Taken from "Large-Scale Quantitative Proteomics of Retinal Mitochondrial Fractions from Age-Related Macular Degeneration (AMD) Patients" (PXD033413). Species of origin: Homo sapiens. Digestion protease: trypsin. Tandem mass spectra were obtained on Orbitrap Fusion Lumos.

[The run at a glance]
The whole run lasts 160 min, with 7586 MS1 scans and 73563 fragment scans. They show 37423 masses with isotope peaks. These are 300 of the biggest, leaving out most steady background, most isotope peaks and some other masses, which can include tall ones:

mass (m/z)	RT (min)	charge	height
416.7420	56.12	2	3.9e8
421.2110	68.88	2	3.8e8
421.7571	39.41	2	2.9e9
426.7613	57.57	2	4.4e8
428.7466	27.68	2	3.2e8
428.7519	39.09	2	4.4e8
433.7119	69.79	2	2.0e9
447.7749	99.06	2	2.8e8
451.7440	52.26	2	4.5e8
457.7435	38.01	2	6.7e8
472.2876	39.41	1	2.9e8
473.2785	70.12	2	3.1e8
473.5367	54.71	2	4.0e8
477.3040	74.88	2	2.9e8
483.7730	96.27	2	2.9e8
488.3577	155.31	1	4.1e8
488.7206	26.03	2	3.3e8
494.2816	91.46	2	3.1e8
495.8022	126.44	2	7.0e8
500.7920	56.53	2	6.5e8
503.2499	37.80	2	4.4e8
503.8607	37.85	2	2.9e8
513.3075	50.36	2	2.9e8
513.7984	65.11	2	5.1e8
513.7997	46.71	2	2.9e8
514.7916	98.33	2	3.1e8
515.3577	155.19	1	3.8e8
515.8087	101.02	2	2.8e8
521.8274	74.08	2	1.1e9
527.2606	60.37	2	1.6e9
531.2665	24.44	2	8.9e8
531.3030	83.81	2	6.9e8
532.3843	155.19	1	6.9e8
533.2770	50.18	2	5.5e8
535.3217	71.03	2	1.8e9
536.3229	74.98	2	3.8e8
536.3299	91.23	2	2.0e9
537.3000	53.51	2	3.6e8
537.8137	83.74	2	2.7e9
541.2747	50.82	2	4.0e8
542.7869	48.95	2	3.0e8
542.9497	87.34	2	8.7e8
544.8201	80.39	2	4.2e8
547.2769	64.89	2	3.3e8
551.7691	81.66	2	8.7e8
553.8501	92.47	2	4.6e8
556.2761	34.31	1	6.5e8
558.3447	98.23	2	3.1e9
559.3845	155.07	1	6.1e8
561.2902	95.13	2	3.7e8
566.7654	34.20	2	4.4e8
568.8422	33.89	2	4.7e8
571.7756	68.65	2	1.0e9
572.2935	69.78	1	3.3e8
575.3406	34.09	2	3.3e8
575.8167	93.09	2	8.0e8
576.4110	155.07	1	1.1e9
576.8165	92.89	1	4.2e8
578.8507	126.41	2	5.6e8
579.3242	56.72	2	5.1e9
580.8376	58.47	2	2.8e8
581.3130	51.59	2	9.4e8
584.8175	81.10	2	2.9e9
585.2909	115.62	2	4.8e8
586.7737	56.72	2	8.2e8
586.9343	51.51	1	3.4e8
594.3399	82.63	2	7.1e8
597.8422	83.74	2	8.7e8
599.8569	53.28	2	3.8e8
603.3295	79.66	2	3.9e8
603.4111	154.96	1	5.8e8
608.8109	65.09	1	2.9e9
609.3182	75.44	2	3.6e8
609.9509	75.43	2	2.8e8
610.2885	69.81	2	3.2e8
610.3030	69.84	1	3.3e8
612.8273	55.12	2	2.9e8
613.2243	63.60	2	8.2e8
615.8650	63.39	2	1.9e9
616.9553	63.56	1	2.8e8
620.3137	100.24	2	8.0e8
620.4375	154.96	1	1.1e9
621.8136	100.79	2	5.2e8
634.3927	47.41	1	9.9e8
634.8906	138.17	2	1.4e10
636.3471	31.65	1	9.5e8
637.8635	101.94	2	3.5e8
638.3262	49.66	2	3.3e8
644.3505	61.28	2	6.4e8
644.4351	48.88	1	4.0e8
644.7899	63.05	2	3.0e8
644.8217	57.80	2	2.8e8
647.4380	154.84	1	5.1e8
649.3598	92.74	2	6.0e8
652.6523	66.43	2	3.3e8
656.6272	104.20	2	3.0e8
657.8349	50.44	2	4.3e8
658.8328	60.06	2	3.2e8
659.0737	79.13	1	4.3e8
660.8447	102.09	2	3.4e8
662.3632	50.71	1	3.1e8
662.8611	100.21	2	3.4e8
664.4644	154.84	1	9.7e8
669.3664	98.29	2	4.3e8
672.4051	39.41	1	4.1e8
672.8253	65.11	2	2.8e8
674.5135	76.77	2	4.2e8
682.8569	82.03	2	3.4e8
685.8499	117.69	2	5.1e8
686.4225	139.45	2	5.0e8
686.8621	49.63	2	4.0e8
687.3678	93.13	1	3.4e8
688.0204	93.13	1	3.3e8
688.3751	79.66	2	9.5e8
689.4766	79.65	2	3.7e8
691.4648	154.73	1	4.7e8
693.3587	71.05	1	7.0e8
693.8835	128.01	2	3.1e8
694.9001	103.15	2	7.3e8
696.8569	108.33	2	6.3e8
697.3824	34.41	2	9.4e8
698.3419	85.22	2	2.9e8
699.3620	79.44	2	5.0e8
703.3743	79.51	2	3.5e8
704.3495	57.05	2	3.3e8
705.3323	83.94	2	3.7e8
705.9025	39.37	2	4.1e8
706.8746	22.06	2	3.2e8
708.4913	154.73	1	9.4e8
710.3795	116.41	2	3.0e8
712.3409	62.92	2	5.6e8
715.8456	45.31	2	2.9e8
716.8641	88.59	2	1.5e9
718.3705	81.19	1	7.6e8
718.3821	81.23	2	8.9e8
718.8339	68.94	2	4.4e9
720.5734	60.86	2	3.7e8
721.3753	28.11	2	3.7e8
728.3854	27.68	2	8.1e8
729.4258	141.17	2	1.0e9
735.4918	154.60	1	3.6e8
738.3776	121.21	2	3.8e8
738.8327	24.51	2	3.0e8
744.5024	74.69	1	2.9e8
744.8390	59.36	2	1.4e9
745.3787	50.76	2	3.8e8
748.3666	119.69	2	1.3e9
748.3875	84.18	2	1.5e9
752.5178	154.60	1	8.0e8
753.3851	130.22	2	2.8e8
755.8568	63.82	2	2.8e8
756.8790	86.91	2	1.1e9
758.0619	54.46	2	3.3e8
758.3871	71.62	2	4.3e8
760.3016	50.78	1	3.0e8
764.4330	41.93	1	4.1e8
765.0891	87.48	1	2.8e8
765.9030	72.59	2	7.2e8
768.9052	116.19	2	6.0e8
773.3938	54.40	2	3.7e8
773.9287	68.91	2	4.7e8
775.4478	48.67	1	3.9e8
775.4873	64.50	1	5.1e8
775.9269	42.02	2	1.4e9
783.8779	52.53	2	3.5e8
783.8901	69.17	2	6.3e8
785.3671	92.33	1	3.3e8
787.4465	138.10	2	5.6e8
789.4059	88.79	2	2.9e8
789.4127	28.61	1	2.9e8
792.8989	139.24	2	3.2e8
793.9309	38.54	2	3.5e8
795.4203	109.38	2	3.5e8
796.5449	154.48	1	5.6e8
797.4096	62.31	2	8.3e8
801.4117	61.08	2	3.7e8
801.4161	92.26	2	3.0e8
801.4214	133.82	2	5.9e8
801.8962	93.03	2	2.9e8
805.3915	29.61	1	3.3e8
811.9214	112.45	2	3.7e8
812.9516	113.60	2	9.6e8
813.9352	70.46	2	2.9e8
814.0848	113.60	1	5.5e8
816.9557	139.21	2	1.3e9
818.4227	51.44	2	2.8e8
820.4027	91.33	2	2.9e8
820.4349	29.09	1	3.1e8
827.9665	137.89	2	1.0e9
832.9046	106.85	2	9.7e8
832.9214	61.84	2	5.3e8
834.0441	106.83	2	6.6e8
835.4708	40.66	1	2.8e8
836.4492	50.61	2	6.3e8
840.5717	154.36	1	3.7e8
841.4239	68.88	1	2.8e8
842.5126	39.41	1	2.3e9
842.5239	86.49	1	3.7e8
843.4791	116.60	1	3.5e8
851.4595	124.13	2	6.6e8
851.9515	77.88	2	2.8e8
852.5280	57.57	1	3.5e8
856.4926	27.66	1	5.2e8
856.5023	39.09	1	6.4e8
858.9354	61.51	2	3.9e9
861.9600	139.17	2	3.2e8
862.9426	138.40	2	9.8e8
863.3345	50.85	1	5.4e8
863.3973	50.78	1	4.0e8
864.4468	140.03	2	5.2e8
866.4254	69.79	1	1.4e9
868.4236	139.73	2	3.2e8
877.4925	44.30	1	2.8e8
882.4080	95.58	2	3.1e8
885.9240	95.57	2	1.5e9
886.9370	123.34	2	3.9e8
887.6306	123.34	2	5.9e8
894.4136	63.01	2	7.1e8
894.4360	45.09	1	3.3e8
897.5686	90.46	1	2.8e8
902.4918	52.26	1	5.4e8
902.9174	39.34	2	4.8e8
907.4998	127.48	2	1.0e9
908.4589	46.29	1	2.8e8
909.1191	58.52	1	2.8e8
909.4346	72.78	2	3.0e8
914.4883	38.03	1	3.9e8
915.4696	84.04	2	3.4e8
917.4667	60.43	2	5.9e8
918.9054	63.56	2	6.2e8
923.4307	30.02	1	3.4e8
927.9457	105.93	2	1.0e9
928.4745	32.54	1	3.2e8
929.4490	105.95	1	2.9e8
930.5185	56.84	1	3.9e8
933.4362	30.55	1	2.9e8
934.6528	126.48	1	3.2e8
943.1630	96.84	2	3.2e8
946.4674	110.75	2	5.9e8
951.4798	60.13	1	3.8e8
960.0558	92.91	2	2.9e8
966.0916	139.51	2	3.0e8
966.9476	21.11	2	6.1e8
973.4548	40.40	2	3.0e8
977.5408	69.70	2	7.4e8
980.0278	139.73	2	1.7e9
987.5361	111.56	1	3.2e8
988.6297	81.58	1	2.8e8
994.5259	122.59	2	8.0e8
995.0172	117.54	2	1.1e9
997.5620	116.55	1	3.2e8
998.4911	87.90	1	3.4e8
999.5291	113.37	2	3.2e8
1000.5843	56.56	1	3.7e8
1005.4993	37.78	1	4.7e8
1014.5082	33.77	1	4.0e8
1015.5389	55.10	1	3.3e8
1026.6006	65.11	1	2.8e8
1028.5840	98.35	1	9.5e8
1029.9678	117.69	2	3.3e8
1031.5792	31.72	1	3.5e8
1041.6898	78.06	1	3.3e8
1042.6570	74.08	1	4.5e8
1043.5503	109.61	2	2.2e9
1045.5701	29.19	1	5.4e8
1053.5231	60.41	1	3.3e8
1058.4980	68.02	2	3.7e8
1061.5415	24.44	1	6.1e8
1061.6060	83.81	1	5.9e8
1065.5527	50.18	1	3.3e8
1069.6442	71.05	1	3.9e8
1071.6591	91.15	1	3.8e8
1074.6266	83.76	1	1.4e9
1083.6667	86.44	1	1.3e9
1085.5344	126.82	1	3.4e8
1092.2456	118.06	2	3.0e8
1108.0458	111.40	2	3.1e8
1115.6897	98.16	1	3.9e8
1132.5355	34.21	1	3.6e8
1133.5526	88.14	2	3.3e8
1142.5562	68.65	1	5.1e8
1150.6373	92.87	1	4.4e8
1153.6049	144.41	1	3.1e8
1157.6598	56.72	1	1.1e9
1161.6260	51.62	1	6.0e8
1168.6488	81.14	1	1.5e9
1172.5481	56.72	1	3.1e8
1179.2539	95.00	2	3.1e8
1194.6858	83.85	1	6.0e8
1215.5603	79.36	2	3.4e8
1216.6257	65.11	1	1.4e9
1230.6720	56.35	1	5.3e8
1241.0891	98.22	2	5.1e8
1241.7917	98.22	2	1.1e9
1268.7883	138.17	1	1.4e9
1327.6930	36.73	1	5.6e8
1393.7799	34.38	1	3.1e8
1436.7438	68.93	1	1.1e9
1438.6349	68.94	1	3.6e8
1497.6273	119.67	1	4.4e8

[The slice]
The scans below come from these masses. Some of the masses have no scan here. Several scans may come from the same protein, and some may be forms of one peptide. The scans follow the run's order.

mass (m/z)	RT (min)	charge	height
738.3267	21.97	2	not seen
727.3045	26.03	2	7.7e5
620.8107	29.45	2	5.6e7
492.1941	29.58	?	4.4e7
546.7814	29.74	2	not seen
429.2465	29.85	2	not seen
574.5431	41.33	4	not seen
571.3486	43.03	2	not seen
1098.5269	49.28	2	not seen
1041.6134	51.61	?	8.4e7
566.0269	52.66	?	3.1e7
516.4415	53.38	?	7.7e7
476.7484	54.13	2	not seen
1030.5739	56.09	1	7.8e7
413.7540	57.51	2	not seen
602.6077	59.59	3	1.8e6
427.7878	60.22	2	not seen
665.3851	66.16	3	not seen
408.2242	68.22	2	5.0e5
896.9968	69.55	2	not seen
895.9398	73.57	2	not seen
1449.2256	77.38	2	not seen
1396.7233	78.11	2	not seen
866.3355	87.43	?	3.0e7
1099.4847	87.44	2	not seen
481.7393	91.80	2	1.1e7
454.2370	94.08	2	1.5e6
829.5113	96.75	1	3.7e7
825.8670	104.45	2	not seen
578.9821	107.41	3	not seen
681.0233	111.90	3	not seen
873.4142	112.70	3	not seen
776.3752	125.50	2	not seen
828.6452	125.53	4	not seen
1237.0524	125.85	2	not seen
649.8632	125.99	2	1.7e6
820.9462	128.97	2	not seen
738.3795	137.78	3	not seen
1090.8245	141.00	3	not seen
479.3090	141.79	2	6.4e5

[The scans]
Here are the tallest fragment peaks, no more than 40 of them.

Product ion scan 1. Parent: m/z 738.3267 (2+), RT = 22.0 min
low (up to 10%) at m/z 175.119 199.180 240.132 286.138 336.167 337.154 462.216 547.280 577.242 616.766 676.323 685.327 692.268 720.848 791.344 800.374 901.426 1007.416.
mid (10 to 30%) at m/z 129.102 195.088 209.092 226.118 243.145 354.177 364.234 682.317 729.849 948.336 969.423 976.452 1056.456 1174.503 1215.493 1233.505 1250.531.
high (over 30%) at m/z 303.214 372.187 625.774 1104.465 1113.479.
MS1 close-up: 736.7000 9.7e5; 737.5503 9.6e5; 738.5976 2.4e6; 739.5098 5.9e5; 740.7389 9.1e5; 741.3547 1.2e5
Potential peptides: {"NKEPSEVDDAEDK": "near certain"}
From: Collectrin (CLTRN, Q9HBJ8)
Peak identities: 129.102 y1-18, 226.118 b2-17, 243.145 b2, 354.177 b3-18, 372.187 b3, 462.216 y4, 577.242 y5, 685.327 b6, 692.268 y6, 791.344 y7, 1007.416 y9, 1104.465 y10, 1215.493 y11-18, 1233.505 y11
Looks chimeric with: IIHGSGYSDEDKR, 2+, precursor 738.86. Ions: 175.119 y1, 303.214 y2, 364.234 b3, 547.280 y4, 969.423 y8, 1056.456 y9, 1113.479 y10, 1174.503 b11, 1250.531 y11

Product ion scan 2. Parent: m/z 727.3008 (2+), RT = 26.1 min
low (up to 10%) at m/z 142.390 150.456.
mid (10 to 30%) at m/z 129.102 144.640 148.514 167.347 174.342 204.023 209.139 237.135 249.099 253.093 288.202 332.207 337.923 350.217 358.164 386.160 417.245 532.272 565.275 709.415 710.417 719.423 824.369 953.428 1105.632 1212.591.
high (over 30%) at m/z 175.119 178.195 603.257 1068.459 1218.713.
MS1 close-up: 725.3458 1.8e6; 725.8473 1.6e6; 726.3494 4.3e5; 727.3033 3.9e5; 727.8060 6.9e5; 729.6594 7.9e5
Potential peptides: {"(-17.03)-QHHDEYEDEIR": "near certain"}
From: Carboxypeptidase D (CPD, O75976)
Peak identities: 175.119 y1, 249.099 b2, 288.202 y2, 358.164 a3, 386.160 b3, 417.245 y3, 532.272 y4, 603.257 y9^2, 824.369 y6, 953.428 y7, 1068.459 y8

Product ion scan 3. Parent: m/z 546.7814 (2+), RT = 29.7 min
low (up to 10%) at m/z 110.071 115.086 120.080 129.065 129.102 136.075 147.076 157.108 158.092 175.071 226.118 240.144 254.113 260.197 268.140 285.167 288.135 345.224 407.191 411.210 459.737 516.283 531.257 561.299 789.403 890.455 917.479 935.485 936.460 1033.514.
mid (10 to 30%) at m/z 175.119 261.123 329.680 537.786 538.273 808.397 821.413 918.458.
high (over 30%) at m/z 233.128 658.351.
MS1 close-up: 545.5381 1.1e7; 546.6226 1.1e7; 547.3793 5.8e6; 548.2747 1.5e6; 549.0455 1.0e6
Potential peptides: {"RQPYPFER": "near certain"}
From: Mitochondrial coenzyme A transporter SLC25A42 (SLC25A42, Q86VD7)
Peak identities: 120.080 imm F, 136.075 imm Y, 157.108 y1-18, 158.092 y1-17, 175.119 y1, 268.140 b2-17, 285.167 b2, 531.257 y4-17, 538.273 parent-17^2, 789.403 b6, 808.397 y6, 936.460 y7
Looks chimeric with: SSPYPTDVAR, 2+, precursor 546.77. Ions: 175.071 b2, 345.224 y3, 561.299 y5, 658.351 y6, 821.413 y7

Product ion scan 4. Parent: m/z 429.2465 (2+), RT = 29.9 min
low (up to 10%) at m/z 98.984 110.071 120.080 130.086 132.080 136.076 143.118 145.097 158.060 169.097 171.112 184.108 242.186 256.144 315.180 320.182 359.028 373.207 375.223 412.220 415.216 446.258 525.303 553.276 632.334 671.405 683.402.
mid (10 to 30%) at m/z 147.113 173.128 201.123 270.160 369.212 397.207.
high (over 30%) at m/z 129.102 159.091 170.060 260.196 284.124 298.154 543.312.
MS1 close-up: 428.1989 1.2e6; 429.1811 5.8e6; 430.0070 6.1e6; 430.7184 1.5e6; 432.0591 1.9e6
Potential peptides: {"WKPADLK": "near certain"}
From: 3-hydroxyisobutyryl-CoA hydrolase, mitochondrial (HIBCH, Q6NVY1)
Peak identities: 129.102 y1-18, 130.086 y1-17, 147.113 y1, 159.091 imm W, 169.097 internal PA, 242.186 y2-18, 260.196 y2, 284.124 internal PAD, 298.154 b2-17, 315.180 b2, 375.223 y3, 397.207 internal PADL, 412.220 internal KPAD, 446.258 y4, 525.303 y5-18, 543.312 y5, 671.405 y6

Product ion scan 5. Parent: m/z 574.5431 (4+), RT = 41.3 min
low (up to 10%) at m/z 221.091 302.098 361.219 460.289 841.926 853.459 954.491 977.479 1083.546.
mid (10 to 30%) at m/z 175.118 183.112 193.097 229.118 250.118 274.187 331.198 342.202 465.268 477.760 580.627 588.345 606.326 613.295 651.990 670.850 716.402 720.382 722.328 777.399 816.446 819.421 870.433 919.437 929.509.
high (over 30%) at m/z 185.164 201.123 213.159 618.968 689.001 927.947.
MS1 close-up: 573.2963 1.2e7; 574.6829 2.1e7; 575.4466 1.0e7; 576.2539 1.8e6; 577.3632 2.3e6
Potential peptides: {"LVEVN(+0.98)GENVEKETHQQVVSR": "near certain"}
From: Na(+)/H(+) exchange regulatory cofactor NHE-RF1 (NHERF1, O14745)
Peak identities: 175.118 y1, 185.164 a2, 201.123 internal VE-28, 213.159 b2, 229.118 internal VE, 302.098 internal N(+0.98)GE, 342.202 b3, 361.219 y3, 460.289 y4, 477.760 y8^2, 580.627 y15^3, 588.345 y5, 606.326 y10^2, 618.968 y16^3, 651.990 y17^3, 670.850 y11^2, 716.402 y6, 720.382 y12^2, 777.399 y13^2, 841.926 y14^2, 853.459 y7, 870.433 y15^2, 919.437 y16-17^2, 927.947 y16^2, 977.479 y17^2, 1083.546 y9

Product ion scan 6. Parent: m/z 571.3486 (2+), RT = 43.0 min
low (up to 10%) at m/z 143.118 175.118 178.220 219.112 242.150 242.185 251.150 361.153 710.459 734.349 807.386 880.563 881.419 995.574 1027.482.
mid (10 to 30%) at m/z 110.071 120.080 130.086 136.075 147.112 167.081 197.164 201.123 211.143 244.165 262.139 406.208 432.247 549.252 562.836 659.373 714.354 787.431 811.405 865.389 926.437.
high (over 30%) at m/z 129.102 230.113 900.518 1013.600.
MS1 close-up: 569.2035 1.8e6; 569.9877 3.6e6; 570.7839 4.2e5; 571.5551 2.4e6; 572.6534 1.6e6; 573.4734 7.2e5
Potential peptides: {"KLLQNIGIDK": "near certain"}
From: Zinc transporter ZIP6 (SLC39A6, Q13433)
Peak identities: 129.102 y1-18, 130.086 y1-17, 147.112 y1, 242.185 b2, 262.139 y2, 432.247 y4, 562.836 parent-17^2, 659.373 y6, 710.459 b6, 787.431 y7, 880.563 b8, 900.518 y8, 995.574 b9, 1013.600 y9

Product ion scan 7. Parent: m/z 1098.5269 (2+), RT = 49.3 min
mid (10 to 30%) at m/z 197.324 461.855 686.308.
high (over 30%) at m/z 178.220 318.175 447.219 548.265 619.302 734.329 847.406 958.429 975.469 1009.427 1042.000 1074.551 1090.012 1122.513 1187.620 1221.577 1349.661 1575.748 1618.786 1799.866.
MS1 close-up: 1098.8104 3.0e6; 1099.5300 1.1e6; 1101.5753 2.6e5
Potential peptides: {"NPNASHSDSVLVQIDATEGNK": "near certain"}
From: Intermembrane lipid transfer protein VPS13C (VPS13C, Q709C8)
Peak identities: 318.175 y3, 447.219 y4, 548.265 y5, 619.302 y6, 734.329 y7, 847.406 y8, 975.469 y9, 1009.427 b10, 1090.012 parent-17^2, 1122.513 b11, 1187.620 y11, 1221.577 b12, 1799.866 y17

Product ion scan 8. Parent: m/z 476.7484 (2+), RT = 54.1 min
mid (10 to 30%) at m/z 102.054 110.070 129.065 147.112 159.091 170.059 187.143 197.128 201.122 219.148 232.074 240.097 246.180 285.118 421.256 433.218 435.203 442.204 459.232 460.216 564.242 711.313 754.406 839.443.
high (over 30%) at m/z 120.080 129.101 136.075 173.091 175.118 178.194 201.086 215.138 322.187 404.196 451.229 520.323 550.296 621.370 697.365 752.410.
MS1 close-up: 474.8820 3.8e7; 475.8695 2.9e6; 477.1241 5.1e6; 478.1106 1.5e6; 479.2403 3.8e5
Potential peptides: {"AEMTVFVR": "near certain"}
From: Heme-binding protein 2 (HEBP2, Q9Y5Z4)
Peak identities: 102.054 imm E, 120.080 imm F, 173.091 a2, 175.118 y1, 201.086 b2, 421.256 y3, 520.323 y4, 621.370 y5, 752.410 y6

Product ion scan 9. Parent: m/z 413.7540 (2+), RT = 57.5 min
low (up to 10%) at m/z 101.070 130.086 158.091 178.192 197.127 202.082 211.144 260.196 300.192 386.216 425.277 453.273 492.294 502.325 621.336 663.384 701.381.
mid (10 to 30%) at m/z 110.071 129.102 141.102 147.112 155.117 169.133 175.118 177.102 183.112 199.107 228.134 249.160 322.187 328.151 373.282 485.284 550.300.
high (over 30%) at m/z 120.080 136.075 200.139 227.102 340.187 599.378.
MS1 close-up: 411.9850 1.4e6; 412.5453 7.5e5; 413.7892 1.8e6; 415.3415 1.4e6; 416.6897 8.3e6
Potential peptides: {"NIPEILK": "near certain"}
From: Intermembrane lipid transfer protein VPS13C (VPS13C, Q709C8)
Peak identities: 129.102 y1-18, 130.086 y1-17, 147.112 y1, 200.139 a2, 228.134 b2, 260.196 y2, 300.192 y5^2, 340.187 internal IPE, 373.282 y3, 453.273 internal IPEI, 502.325 y4, 599.378 y5

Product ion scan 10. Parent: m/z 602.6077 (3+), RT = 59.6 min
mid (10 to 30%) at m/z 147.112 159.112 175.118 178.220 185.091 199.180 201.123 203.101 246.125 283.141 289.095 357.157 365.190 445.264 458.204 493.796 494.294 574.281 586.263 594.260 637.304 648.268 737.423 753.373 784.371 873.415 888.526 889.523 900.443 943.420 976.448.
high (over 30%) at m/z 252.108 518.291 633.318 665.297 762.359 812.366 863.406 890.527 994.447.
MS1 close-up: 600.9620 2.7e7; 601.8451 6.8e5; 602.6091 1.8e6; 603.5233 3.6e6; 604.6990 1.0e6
Potential peptides: {"GGHINDAFMTEDERLT": "near certain"}
From: Collectrin (CLTRN, Q9HBJ8)
Peak identities: 252.108 b3, 365.190 b4, 518.291 y4, 594.260 b6, 633.318 y5, 637.304 a7, 648.268 b7-17, 665.297 b7, 762.359 y6, 784.371 a8, 812.366 b8, 863.406 y7, 994.447 y8

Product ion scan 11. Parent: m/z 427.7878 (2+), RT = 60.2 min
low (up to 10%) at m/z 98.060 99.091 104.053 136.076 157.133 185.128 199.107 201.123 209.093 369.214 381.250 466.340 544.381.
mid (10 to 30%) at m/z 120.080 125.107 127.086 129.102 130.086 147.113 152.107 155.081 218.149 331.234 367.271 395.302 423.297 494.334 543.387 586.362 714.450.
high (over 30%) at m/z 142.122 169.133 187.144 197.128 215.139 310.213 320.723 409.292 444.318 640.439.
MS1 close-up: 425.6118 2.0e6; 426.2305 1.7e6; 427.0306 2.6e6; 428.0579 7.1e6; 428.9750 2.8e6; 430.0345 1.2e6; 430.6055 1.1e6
Potential peptides: {"LTPVLLAK": "near certain"}
From: Dynactin subunit 2 (DCTN2, Q13561)
Peak identities: 129.102 y1-18, 130.086 y1-17, 147.113 y1, 157.133 internal LA-28, 185.128 internal LA, 187.144 a2, 197.128 b2-18, 199.107 internal TP, 201.123 y2-17, 215.139 b2, 218.149 y2, 310.213 internal PVL, 320.723 y6^2, 331.234 y3, 423.297 internal PVLL, 444.318 y4, 494.334 internal PVLLA, 543.387 y5, 640.439 y6

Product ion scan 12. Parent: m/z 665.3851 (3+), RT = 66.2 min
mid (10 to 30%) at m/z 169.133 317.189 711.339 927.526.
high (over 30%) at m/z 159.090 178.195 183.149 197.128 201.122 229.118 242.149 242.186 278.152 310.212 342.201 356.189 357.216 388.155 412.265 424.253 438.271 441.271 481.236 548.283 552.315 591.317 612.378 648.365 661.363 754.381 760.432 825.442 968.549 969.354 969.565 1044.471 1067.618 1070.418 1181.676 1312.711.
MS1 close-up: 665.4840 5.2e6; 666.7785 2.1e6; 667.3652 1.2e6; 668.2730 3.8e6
Potential peptides: {"LKDIIVMNVDLQSIHKK": "near certain"}
From: Intermembrane lipid transfer protein VPS13C (VPS13C, Q709C8)
Peak identities: 242.186 b2, 342.201 internal DII, 357.216 b3, 412.265 y3, 441.271 internal DIIV, 612.378 y5, 927.526 b8, 968.549 y8, 1067.618 y9, 1181.676 y10, 1312.711 y11

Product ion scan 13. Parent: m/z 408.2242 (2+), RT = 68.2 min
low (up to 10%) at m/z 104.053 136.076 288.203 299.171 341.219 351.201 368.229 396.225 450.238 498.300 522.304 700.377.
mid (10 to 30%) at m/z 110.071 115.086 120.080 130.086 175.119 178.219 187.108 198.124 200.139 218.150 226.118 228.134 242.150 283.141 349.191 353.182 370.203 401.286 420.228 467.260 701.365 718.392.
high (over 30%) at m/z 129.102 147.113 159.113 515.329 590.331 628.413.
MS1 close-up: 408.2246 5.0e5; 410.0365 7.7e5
Potential peptides: {"PQGLAMAK": "near certain"}
From: Ras-related C3 botulinum toxin substrate 1 (RAC1, P63000)
Peak identities: 104.053 imm M, 129.102 y1-18, 130.086 y1-17, 147.113 y1, 198.124 a2, 200.139 y2-18, 218.150 y2, 226.118 b2, 242.150 internal GLA, 283.141 b3, 299.171 internal QGL, 349.191 y3, 368.229 a4, 396.225 b4, 420.228 y4, 450.238 b5-17, 467.260 b5, 590.331 y6, 701.365 y7-17, 718.392 y7

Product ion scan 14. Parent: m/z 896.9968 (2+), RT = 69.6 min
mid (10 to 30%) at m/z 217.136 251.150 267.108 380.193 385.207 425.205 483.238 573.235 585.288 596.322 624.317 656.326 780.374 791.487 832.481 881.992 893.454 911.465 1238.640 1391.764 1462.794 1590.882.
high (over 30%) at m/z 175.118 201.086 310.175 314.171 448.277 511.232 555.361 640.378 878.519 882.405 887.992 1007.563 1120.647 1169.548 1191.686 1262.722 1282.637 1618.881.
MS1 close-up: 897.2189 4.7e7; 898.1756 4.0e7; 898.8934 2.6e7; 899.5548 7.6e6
Potential peptides: {"EALAEAALESPRPALVR": "near certain"}
From: Na(+)/H(+) exchange regulatory cofactor NHE-RF1 (NHERF1, O14745)
Peak identities: 175.118 y1, 201.086 b2, 314.171 b3, 385.207 b4, 448.277 y8^2, 555.361 y5, 585.288 b6, 640.378 y12^2, 656.326 b7, 791.487 y7-17, 832.481 y16^2, 878.519 y8-17, 887.992 parent-18^2, 1007.563 y9-17, 1120.647 y10-17, 1191.686 y11-17, 1238.640 b12, 1262.722 y12-17, 1391.764 y13-17, 1462.794 y14-17, 1590.882 a16, 1618.881 b16

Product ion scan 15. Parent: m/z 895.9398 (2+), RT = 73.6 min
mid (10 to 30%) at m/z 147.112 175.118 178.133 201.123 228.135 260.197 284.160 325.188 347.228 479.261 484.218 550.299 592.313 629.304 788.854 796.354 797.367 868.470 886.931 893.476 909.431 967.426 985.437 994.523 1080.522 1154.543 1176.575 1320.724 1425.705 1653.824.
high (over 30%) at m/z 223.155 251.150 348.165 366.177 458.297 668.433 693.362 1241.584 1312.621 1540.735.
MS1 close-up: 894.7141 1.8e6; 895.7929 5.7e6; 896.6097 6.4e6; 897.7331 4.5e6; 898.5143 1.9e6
Potential peptides: {"HLDLASC(+57.02)TSITNMSLK": "near certain"}
From: F-box/LRR-repeat protein 20 (FBXL20, Q96IG2)
Peak identities: 147.112 y1, 201.123 internal SI, 223.155 a2, 251.150 b2, 260.197 y2, 347.228 y3, 348.165 b3-18, 366.177 b3, 479.261 b4, 484.218 b9-18^2, 550.299 b5, 592.313 y5, 693.362 y6, 797.367 b7, 886.931 parent-18^2, 893.476 y8, 967.426 b9-18, 985.437 b9, 994.523 y9, 1080.522 b10-18, 1154.543 y10, 1241.584 y11, 1312.621 y12, 1425.705 y13, 1540.735 y14, 1653.824 y15

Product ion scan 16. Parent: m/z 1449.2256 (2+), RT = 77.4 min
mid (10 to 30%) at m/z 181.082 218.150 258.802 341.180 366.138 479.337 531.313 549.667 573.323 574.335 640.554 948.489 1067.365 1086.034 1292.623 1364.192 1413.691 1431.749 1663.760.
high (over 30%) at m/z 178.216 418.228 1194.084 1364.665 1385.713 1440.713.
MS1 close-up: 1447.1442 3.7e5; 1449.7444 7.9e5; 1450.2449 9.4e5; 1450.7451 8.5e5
Potential peptides: {"GLPVGSPPESIISPHHTSEDSELIAEAK": "very likely"}
From: Utrophin (UTRN, P46939)
Peak identities: 218.150 y2, 341.180 internal PVGS, 418.228 y4, 531.313 y5, 1194.084 y22^2, 1292.623 y12, 1364.192 y26^2, 1440.713 parent-17^2

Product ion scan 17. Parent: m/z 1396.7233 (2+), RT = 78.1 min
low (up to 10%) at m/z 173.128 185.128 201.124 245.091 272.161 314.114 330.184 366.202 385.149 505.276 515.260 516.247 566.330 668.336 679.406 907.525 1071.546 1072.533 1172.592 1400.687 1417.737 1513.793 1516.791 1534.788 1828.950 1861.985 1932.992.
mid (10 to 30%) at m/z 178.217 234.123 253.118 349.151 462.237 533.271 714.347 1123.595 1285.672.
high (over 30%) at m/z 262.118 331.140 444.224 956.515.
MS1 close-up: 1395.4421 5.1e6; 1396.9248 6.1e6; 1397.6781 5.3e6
Potential peptides: none found

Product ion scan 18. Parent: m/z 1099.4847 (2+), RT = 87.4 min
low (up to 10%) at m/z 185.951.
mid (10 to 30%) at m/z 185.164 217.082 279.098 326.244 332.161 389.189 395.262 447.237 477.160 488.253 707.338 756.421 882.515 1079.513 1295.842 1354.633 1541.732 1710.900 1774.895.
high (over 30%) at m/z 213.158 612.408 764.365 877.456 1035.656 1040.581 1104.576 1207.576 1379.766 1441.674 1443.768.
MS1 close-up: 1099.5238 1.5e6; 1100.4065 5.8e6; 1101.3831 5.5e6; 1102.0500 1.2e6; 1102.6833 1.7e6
Potential peptides: {"SEYDYVSFQSDIGPYQSGR": "near certain"}
From: Secreted frizzled-related protein 1 (SFRP1, Q8N474)
Peak identities: 217.082 b2, 447.237 y4, 477.160 b4-18, 707.338 y6, 764.365 y7, 877.456 y8, 1079.513 y10, 1207.576 y11, 1354.633 y12, 1441.674 y13

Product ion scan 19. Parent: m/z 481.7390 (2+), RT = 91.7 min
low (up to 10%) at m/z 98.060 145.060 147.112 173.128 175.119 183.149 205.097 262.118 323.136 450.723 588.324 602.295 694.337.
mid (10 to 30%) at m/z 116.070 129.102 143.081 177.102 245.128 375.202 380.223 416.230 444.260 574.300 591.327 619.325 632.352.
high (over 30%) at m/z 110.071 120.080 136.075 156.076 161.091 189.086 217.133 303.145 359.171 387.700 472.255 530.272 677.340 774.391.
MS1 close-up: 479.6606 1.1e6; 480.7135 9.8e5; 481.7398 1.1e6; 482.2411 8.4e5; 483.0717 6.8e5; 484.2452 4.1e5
Potential peptides: no confident match

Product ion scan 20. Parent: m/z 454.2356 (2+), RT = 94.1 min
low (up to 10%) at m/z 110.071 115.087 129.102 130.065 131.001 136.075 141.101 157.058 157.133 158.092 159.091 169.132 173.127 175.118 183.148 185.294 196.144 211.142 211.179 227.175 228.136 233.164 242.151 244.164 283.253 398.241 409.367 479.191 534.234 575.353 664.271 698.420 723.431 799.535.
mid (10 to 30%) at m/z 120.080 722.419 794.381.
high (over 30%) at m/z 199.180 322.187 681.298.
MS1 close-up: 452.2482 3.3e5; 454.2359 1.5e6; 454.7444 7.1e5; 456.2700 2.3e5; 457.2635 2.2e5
Potential peptides: {"IIFD(-18.01)DFR": "toss-up", "IIFDD(-18.01)FR": "toss-up"}
From: Dolichyl-diphosphooligosaccharide--protein glycosyltransferase subunit STT3A (STT3A, P46977)
Peak identities (top candidate): 120.080 imm F, 158.092 y1-17, 175.118 y1, 199.180 a2, 227.175 b2, 322.187 y2, 534.234 y4, 664.271 y5-17, 681.298 y5, 794.381 y6

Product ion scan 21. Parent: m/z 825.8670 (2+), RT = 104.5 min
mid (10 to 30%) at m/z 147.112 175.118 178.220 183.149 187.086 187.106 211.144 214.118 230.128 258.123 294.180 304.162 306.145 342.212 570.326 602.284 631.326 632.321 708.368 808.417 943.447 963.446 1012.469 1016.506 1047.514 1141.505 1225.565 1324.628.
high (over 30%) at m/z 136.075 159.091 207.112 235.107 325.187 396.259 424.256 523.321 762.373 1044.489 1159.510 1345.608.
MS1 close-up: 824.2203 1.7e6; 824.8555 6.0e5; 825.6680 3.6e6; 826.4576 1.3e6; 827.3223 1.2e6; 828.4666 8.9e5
Potential peptides: {"AYAWDTN(+0.98)EEYLFK": "very likely"}
From: Collectrin (CLTRN, Q9HBJ8)
Peak identities: 136.075 imm Y, 147.112 y1, 159.091 imm W, 207.112 a2, 230.128 internal AW-28, 235.107 b2, 258.123 internal AW, 294.180 y2, 306.145 b3, 570.326 y4, 1044.489 y8, 1141.505 y9-18, 1159.510 y9

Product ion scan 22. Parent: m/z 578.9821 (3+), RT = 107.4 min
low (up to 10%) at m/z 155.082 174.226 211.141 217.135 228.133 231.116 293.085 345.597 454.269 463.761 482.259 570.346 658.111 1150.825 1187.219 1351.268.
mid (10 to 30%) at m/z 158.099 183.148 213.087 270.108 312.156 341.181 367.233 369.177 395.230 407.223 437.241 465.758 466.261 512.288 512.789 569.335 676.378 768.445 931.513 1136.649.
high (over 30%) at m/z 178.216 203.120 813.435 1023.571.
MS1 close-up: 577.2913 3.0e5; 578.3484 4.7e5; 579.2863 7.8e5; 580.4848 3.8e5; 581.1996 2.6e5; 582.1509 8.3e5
Potential peptides: {"MVGPDVIPLPHIYGAR": "very likely"}
From: Endosomal transmembrane epsin interactor 1 (ENTREP1, Q15884)
Peak identities: 203.120 a2, 231.116 b2, 270.108 internal GPD, 312.156 internal PDV, 369.177 internal VGPD, 407.223 y7^2, 463.761 y8^2, 512.288 y9^2, 512.789 y9^2 13C, 813.435 y7, 1023.571 y9, 1136.649 y10

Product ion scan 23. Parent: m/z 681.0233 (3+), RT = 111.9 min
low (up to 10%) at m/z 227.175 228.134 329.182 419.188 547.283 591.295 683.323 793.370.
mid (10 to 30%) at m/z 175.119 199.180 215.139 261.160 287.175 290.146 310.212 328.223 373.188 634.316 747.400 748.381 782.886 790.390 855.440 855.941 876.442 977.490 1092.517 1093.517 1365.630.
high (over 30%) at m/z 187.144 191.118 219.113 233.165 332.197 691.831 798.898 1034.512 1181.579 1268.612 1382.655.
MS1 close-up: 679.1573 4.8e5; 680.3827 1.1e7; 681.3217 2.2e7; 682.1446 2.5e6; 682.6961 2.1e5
Potential peptides: {"AFIITINSFGTELSKEDR": "very likely", "AFIITLNSFGTELSKEDR": "long shot"}
From: V-type proton ATPase subunit d 1 (ATP6V0D1, P61421) (or a close relative)
Peak identities (top candidate): 175.119 y1, 187.144 internal IT-28, 191.118 a2, 199.180 internal II-28, 215.139 internal IT, 219.113 b2, 227.175 internal II, 228.134 internal IN, 233.165 internal FI-28, 261.160 internal FI, 290.146 y2, 310.212 internal IIT-18, 328.223 internal IIT, 329.182 internal TIN, 332.197 b3, 419.188 y3, 547.283 y4, 591.295 y10^2, 634.316 y5, 683.323 y12-17^2, 691.831 y12^2, 747.400 y6, 748.381 y13^2, 790.390 y14-17^2, 798.898 y14^2, 855.440 y15^2, 855.941 y15^2 13C, 876.442 y7, 977.490 y8, 1034.512 y9, 1181.579 y10, 1268.612 y11, 1365.630 y12-17, 1382.655 y12

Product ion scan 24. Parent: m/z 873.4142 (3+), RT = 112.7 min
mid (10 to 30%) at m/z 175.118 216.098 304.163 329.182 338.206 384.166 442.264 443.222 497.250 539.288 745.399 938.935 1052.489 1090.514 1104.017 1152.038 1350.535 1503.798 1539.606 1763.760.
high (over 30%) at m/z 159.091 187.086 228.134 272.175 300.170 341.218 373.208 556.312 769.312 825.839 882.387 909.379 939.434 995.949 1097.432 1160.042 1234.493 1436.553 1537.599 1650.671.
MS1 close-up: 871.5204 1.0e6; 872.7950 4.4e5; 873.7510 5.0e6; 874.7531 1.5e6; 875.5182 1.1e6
Potential peptides: {"LWNTLNLIITSDHGMTQC(+57.02)SEER": "near certain"}
From: Ectonucleotide pyrophosphatase/phosphodiesterase family member 5 (ENPP5, Q9UJA9)
Peak identities: 159.091 imm W, 175.118 y1, 216.098 internal NT, 228.134 internal LN, 272.175 a2, 300.170 b2, 304.163 y2, 329.182 internal NTL, 341.218 internal LNL, 442.264 internal TLNL, 443.222 internal NTLN, 497.250 b4-18, 769.312 y13^2, 825.839 y14^2, 882.387 y15^2, 909.379 y7, 938.935 y16^2, 939.434 y16^2 13C, 995.949 y17^2, 1052.489 y18^2, 1097.432 y9, 1160.042 y20^2, 1234.493 y10, 1436.553 y12, 1503.798 b13-18, 1537.599 y13, 1650.671 y14, 1763.760 y15

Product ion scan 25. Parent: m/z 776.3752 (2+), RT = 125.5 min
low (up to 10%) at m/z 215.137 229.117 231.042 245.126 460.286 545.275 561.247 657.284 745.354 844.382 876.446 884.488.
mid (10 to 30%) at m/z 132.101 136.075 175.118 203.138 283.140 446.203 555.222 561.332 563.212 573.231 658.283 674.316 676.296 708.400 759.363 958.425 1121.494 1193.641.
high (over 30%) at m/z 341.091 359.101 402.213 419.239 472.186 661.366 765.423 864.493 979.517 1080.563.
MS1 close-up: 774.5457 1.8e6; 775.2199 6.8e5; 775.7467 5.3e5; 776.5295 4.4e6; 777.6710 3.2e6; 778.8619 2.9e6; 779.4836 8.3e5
Potential peptides: {"C(+39.99)SQLTDVGFTTLAR": "likely"}
From: F-box/LRR-repeat protein 20 (FBXL20, Q96IG2), if the peptide is right
Peak identities: 175.118 y1, 215.137 internal LT, 231.042 b2, 341.091 b3-18, 359.101 b3, 460.286 y4, 472.186 b4, 555.222 b5-18, 561.332 y5, 573.231 b5, 708.400 y6, 765.423 y7, 864.493 y8, 979.517 y9, 1080.563 y10, 1193.641 y11

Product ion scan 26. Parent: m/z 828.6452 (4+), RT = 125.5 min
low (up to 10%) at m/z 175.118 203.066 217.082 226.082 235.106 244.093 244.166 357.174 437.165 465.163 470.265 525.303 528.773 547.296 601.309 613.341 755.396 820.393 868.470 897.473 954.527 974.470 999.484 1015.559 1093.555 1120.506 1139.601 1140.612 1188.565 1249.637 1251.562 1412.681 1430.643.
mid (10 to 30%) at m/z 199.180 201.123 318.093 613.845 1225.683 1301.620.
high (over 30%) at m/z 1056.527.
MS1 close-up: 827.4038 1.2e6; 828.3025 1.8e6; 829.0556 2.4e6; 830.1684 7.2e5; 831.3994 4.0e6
Potential peptides: {"SDDFLLGNHGYDNALADMHPIFLAHGPAFR": "very likely"}
From: Ectonucleotide pyrophosphatase/phosphodiesterase family member 5 (ENPP5, Q9UJA9)
Peak identities: 175.118 y1, 203.066 b2, 318.093 b3, 437.165 a4, 465.163 b4, 547.296 y5, 613.341 y11^2, 613.845 y11^2 13C, 755.396 y7, 868.470 y8, 1015.559 y9, 1225.683 y11

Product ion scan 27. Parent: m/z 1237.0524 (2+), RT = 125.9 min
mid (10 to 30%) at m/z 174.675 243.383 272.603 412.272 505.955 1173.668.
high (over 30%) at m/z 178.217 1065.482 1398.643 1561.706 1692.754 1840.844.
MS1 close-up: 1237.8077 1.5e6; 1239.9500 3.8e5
Potential peptides: {"SFEGNVFMYYGLSNFYQNHR": "toss-up"}
From: Cell cycle control protein 50A (TMEM30A, Q9NV96), if the peptide is right
Peak identities: 1065.482 y8, 1398.643 y11, 1561.706 y12, 1692.754 y13

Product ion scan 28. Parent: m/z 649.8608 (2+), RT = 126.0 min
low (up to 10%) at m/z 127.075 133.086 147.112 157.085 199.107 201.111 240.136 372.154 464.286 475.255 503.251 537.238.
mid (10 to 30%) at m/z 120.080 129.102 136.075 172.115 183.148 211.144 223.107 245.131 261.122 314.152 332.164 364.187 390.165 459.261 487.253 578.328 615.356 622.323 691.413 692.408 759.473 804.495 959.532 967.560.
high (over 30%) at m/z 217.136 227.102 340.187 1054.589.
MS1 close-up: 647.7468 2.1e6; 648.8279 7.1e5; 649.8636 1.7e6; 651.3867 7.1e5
Potential peptides: {"MLSYLINGFIK": "near certain"}
From: VPS35 endosomal protein-sorting factor-like (VPS35L, Q7Z3J2)
Peak identities: 120.080 imm F, 129.102 y1-18, 136.075 imm Y, 147.112 y1, 217.136 a2, 245.131 b2, 314.152 b3-18, 332.164 b3, 364.187 internal LSY, 464.286 y4, 578.328 y5, 691.413 y6, 804.495 y7, 967.560 y8, 1054.589 y9

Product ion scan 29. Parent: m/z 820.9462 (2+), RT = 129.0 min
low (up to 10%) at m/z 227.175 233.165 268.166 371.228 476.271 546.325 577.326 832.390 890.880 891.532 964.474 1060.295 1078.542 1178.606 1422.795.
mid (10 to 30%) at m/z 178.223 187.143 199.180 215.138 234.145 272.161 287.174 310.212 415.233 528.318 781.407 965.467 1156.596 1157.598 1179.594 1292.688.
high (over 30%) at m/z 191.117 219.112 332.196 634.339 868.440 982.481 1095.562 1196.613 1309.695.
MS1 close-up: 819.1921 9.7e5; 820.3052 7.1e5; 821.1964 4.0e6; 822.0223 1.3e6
Relative to scan 23, this peptide measures about 400.17 Da lighter. The peaks in common include scan 23's b2 and b3. Shifted by that mass: that scan's y5 to 234.145 (y2 here), y7 to 476.271 (y4 here), y9 to 634.339 (y6 here), y10 to 781.407 (y7 here), y11 to 868.440 (y8 here).
Potential peptides: {"AFIITINSFGTELSK": "very likely", "AFIITLNSFGTELSK": "long shot"}
From: V-type proton ATPase subunit d 1 (ATP6V0D1, P61421) (or a close relative)
Peak identities (top candidate): 187.143 internal IT-28, 191.117 a2, 199.180 internal II-28, 215.138 internal IT, 219.112 b2, 227.175 internal II, 234.145 y2, 332.196 b3, 476.271 y4, 528.318 b5-18, 546.325 b5, 634.339 y6, 781.407 y7, 868.440 y8, 964.474 y9-18, 982.481 y9, 1078.542 y10-17, 1095.562 y10, 1178.606 y11-18, 1179.594 y11-17, 1196.613 y11, 1309.695 y12

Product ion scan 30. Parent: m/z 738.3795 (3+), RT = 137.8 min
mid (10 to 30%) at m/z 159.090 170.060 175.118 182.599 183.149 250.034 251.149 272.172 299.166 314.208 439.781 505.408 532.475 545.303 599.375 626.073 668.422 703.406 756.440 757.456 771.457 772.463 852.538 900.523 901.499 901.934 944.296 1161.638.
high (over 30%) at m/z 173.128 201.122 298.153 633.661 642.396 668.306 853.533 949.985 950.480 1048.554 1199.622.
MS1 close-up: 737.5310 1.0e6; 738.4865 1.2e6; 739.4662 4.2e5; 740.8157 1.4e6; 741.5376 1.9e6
Potential peptides: no reliable match

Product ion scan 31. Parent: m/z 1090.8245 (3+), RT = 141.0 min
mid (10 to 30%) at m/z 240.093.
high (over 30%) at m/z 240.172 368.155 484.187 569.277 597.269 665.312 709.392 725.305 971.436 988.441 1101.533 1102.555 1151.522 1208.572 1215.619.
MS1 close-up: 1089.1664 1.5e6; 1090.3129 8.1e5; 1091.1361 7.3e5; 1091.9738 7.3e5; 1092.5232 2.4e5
Potential peptides: {"(-17.03)-QQQLEDMIIDSLQWDDHREETEELMR": "toss-up"}
From: Utrophin (UTRN, P46939), if the peptide is right
Peak identities: 368.155 b3, 665.312 y10^2, 725.305 b6, 1151.522 y18^2

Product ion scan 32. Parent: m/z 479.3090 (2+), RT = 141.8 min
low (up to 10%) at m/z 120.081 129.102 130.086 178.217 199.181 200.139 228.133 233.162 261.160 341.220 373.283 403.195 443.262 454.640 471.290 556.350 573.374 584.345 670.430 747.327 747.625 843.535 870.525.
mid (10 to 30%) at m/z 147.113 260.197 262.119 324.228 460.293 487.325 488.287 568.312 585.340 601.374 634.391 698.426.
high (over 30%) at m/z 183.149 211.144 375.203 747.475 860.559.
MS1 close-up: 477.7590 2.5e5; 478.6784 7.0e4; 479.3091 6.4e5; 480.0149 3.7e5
Potential peptides: {"PLLFNLIK": "near certain"}
From: NLR family member X1 (NLRX1, Q86UT6)
Peak identities: 120.081 imm F, 129.102 y1-18, 130.086 y1-17, 147.113 y1, 183.149 a2, 200.139 internal NL-28, 211.144 b2, 228.133 internal NL, 260.197 y2, 261.160 internal LF, 262.119 internal FN, 324.228 b3, 341.220 internal NLI, 373.283 y3, 375.203 internal LFN, 487.325 y4, 488.287 internal LLFN, 568.312 b5-17, 585.340 b5, 634.391 y5, 670.430 a6, 698.426 b6, 747.475 y6, 843.535 y7-17, 860.559 y7

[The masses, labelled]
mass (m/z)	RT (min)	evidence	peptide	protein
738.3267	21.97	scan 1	NKEPSEVDDAEDK	CLTRN
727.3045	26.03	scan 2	(-17.03)-QHHDEYEDEIR	CPD
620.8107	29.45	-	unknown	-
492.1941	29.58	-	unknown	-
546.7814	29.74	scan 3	RQPYPFER	SLC25A42
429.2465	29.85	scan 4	WKPADLK	HIBCH
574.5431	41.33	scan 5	LVEVN(+0.98)GENVEKETHQQVVSR	NHERF1
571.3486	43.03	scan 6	KLLQNIGIDK	SLC39A6
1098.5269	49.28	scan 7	NPNASHSDSVLVQIDATEGNK	VPS13C
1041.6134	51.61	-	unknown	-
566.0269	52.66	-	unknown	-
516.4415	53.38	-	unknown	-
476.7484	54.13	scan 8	AEMTVFVR	HEBP2
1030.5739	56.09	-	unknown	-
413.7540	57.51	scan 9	NIPEILK	VPS13C
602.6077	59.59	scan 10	GGHINDAFMTEDERLT	CLTRN
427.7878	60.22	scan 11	LTPVLLAK	DCTN2
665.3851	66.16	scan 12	LKDIIVMNVDLQSIHKK	VPS13C
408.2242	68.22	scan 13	PQGLAMAK	RAC1
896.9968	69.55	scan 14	EALAEAALESPRPALVR	NHERF1
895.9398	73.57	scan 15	HLDLASC(+57.02)TSITNMSLK	FBXL20
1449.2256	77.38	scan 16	GLPVGSPPESIISPHHTSEDSELIAEAK	UTRN
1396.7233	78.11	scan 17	unknown	-
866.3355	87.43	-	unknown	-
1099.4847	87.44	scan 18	SEYDYVSFQSDIGPYQSGR	SFRP1
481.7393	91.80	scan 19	unknown	-
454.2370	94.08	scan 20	IIFD(-18.01)DFR (site uncertain)	STT3A
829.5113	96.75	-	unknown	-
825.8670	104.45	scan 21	AYAWDTN(+0.98)EEYLFK	CLTRN
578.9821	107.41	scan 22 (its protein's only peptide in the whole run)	MVGPDVIPLPHIYGAR	ENTREP1 (rests on one peptide)
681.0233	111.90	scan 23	AFIITINSFGTELSKEDR	ATP6V0D1 (or a close relative)
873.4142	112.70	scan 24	LWNTLNLIITSDHGMTQC(+57.02)SEER	ENPP5
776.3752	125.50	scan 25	C(+39.99)SQLTDVGFTTLAR (uncertain)	FBXL20, if the peptide is right
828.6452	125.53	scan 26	SDDFLLGNHGYDNALADMHPIFLAHGPAFR	ENPP5
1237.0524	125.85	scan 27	SFEGNVFMYYGLSNFYQNHR (uncertain)	TMEM30A, if the peptide is right
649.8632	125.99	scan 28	MLSYLINGFIK	VPS35L
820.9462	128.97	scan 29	AFIITINSFGTELSK	ATP6V0D1 (or a close relative)
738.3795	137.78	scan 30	unknown	-
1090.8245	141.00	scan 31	(-17.03)-QQQLEDMIIDSLQWDDHREETEELMR (uncertain)	UTRN, if the peptide is right
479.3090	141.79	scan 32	PLLFNLIK	NLRX1

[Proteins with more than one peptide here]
- Scans 1, 10 and 21: 3 peptides of Collectrin (CLTRN, Q9HBJ8). These scans cover residues 39-51, 173-185 and 205-220 of its 222 residues.
- Scans 5 and 14: 2 peptides of Na(+)/H(+) exchange regulatory cofactor NHE-RF1 (NHERF1, O14745). These scans cover residues 59-78 and 271-287 of its 358 residues.
- Scans 7, 9 and 12: 3 peptides of Intermembrane lipid transfer protein VPS13C (VPS13C, Q709C8). These scans cover residues 548-554, 1644-1660 and 2517-2537 of its 3753 residues.
- Scans 23 and 29: 2 peptides of V-type proton ATPase subunit d 1 (ATP6V0D1, P61421). These scans cover residues 220-237 of its 351 residues. Each could also come from a close relative.
- Scans 24 and 26: 2 peptides of Ectonucleotide pyrophosphatase/phosphodiesterase family member 5 (ENPP5, Q9UJA9). These scans cover residues 227-248 and 331-360 of its 477 residues.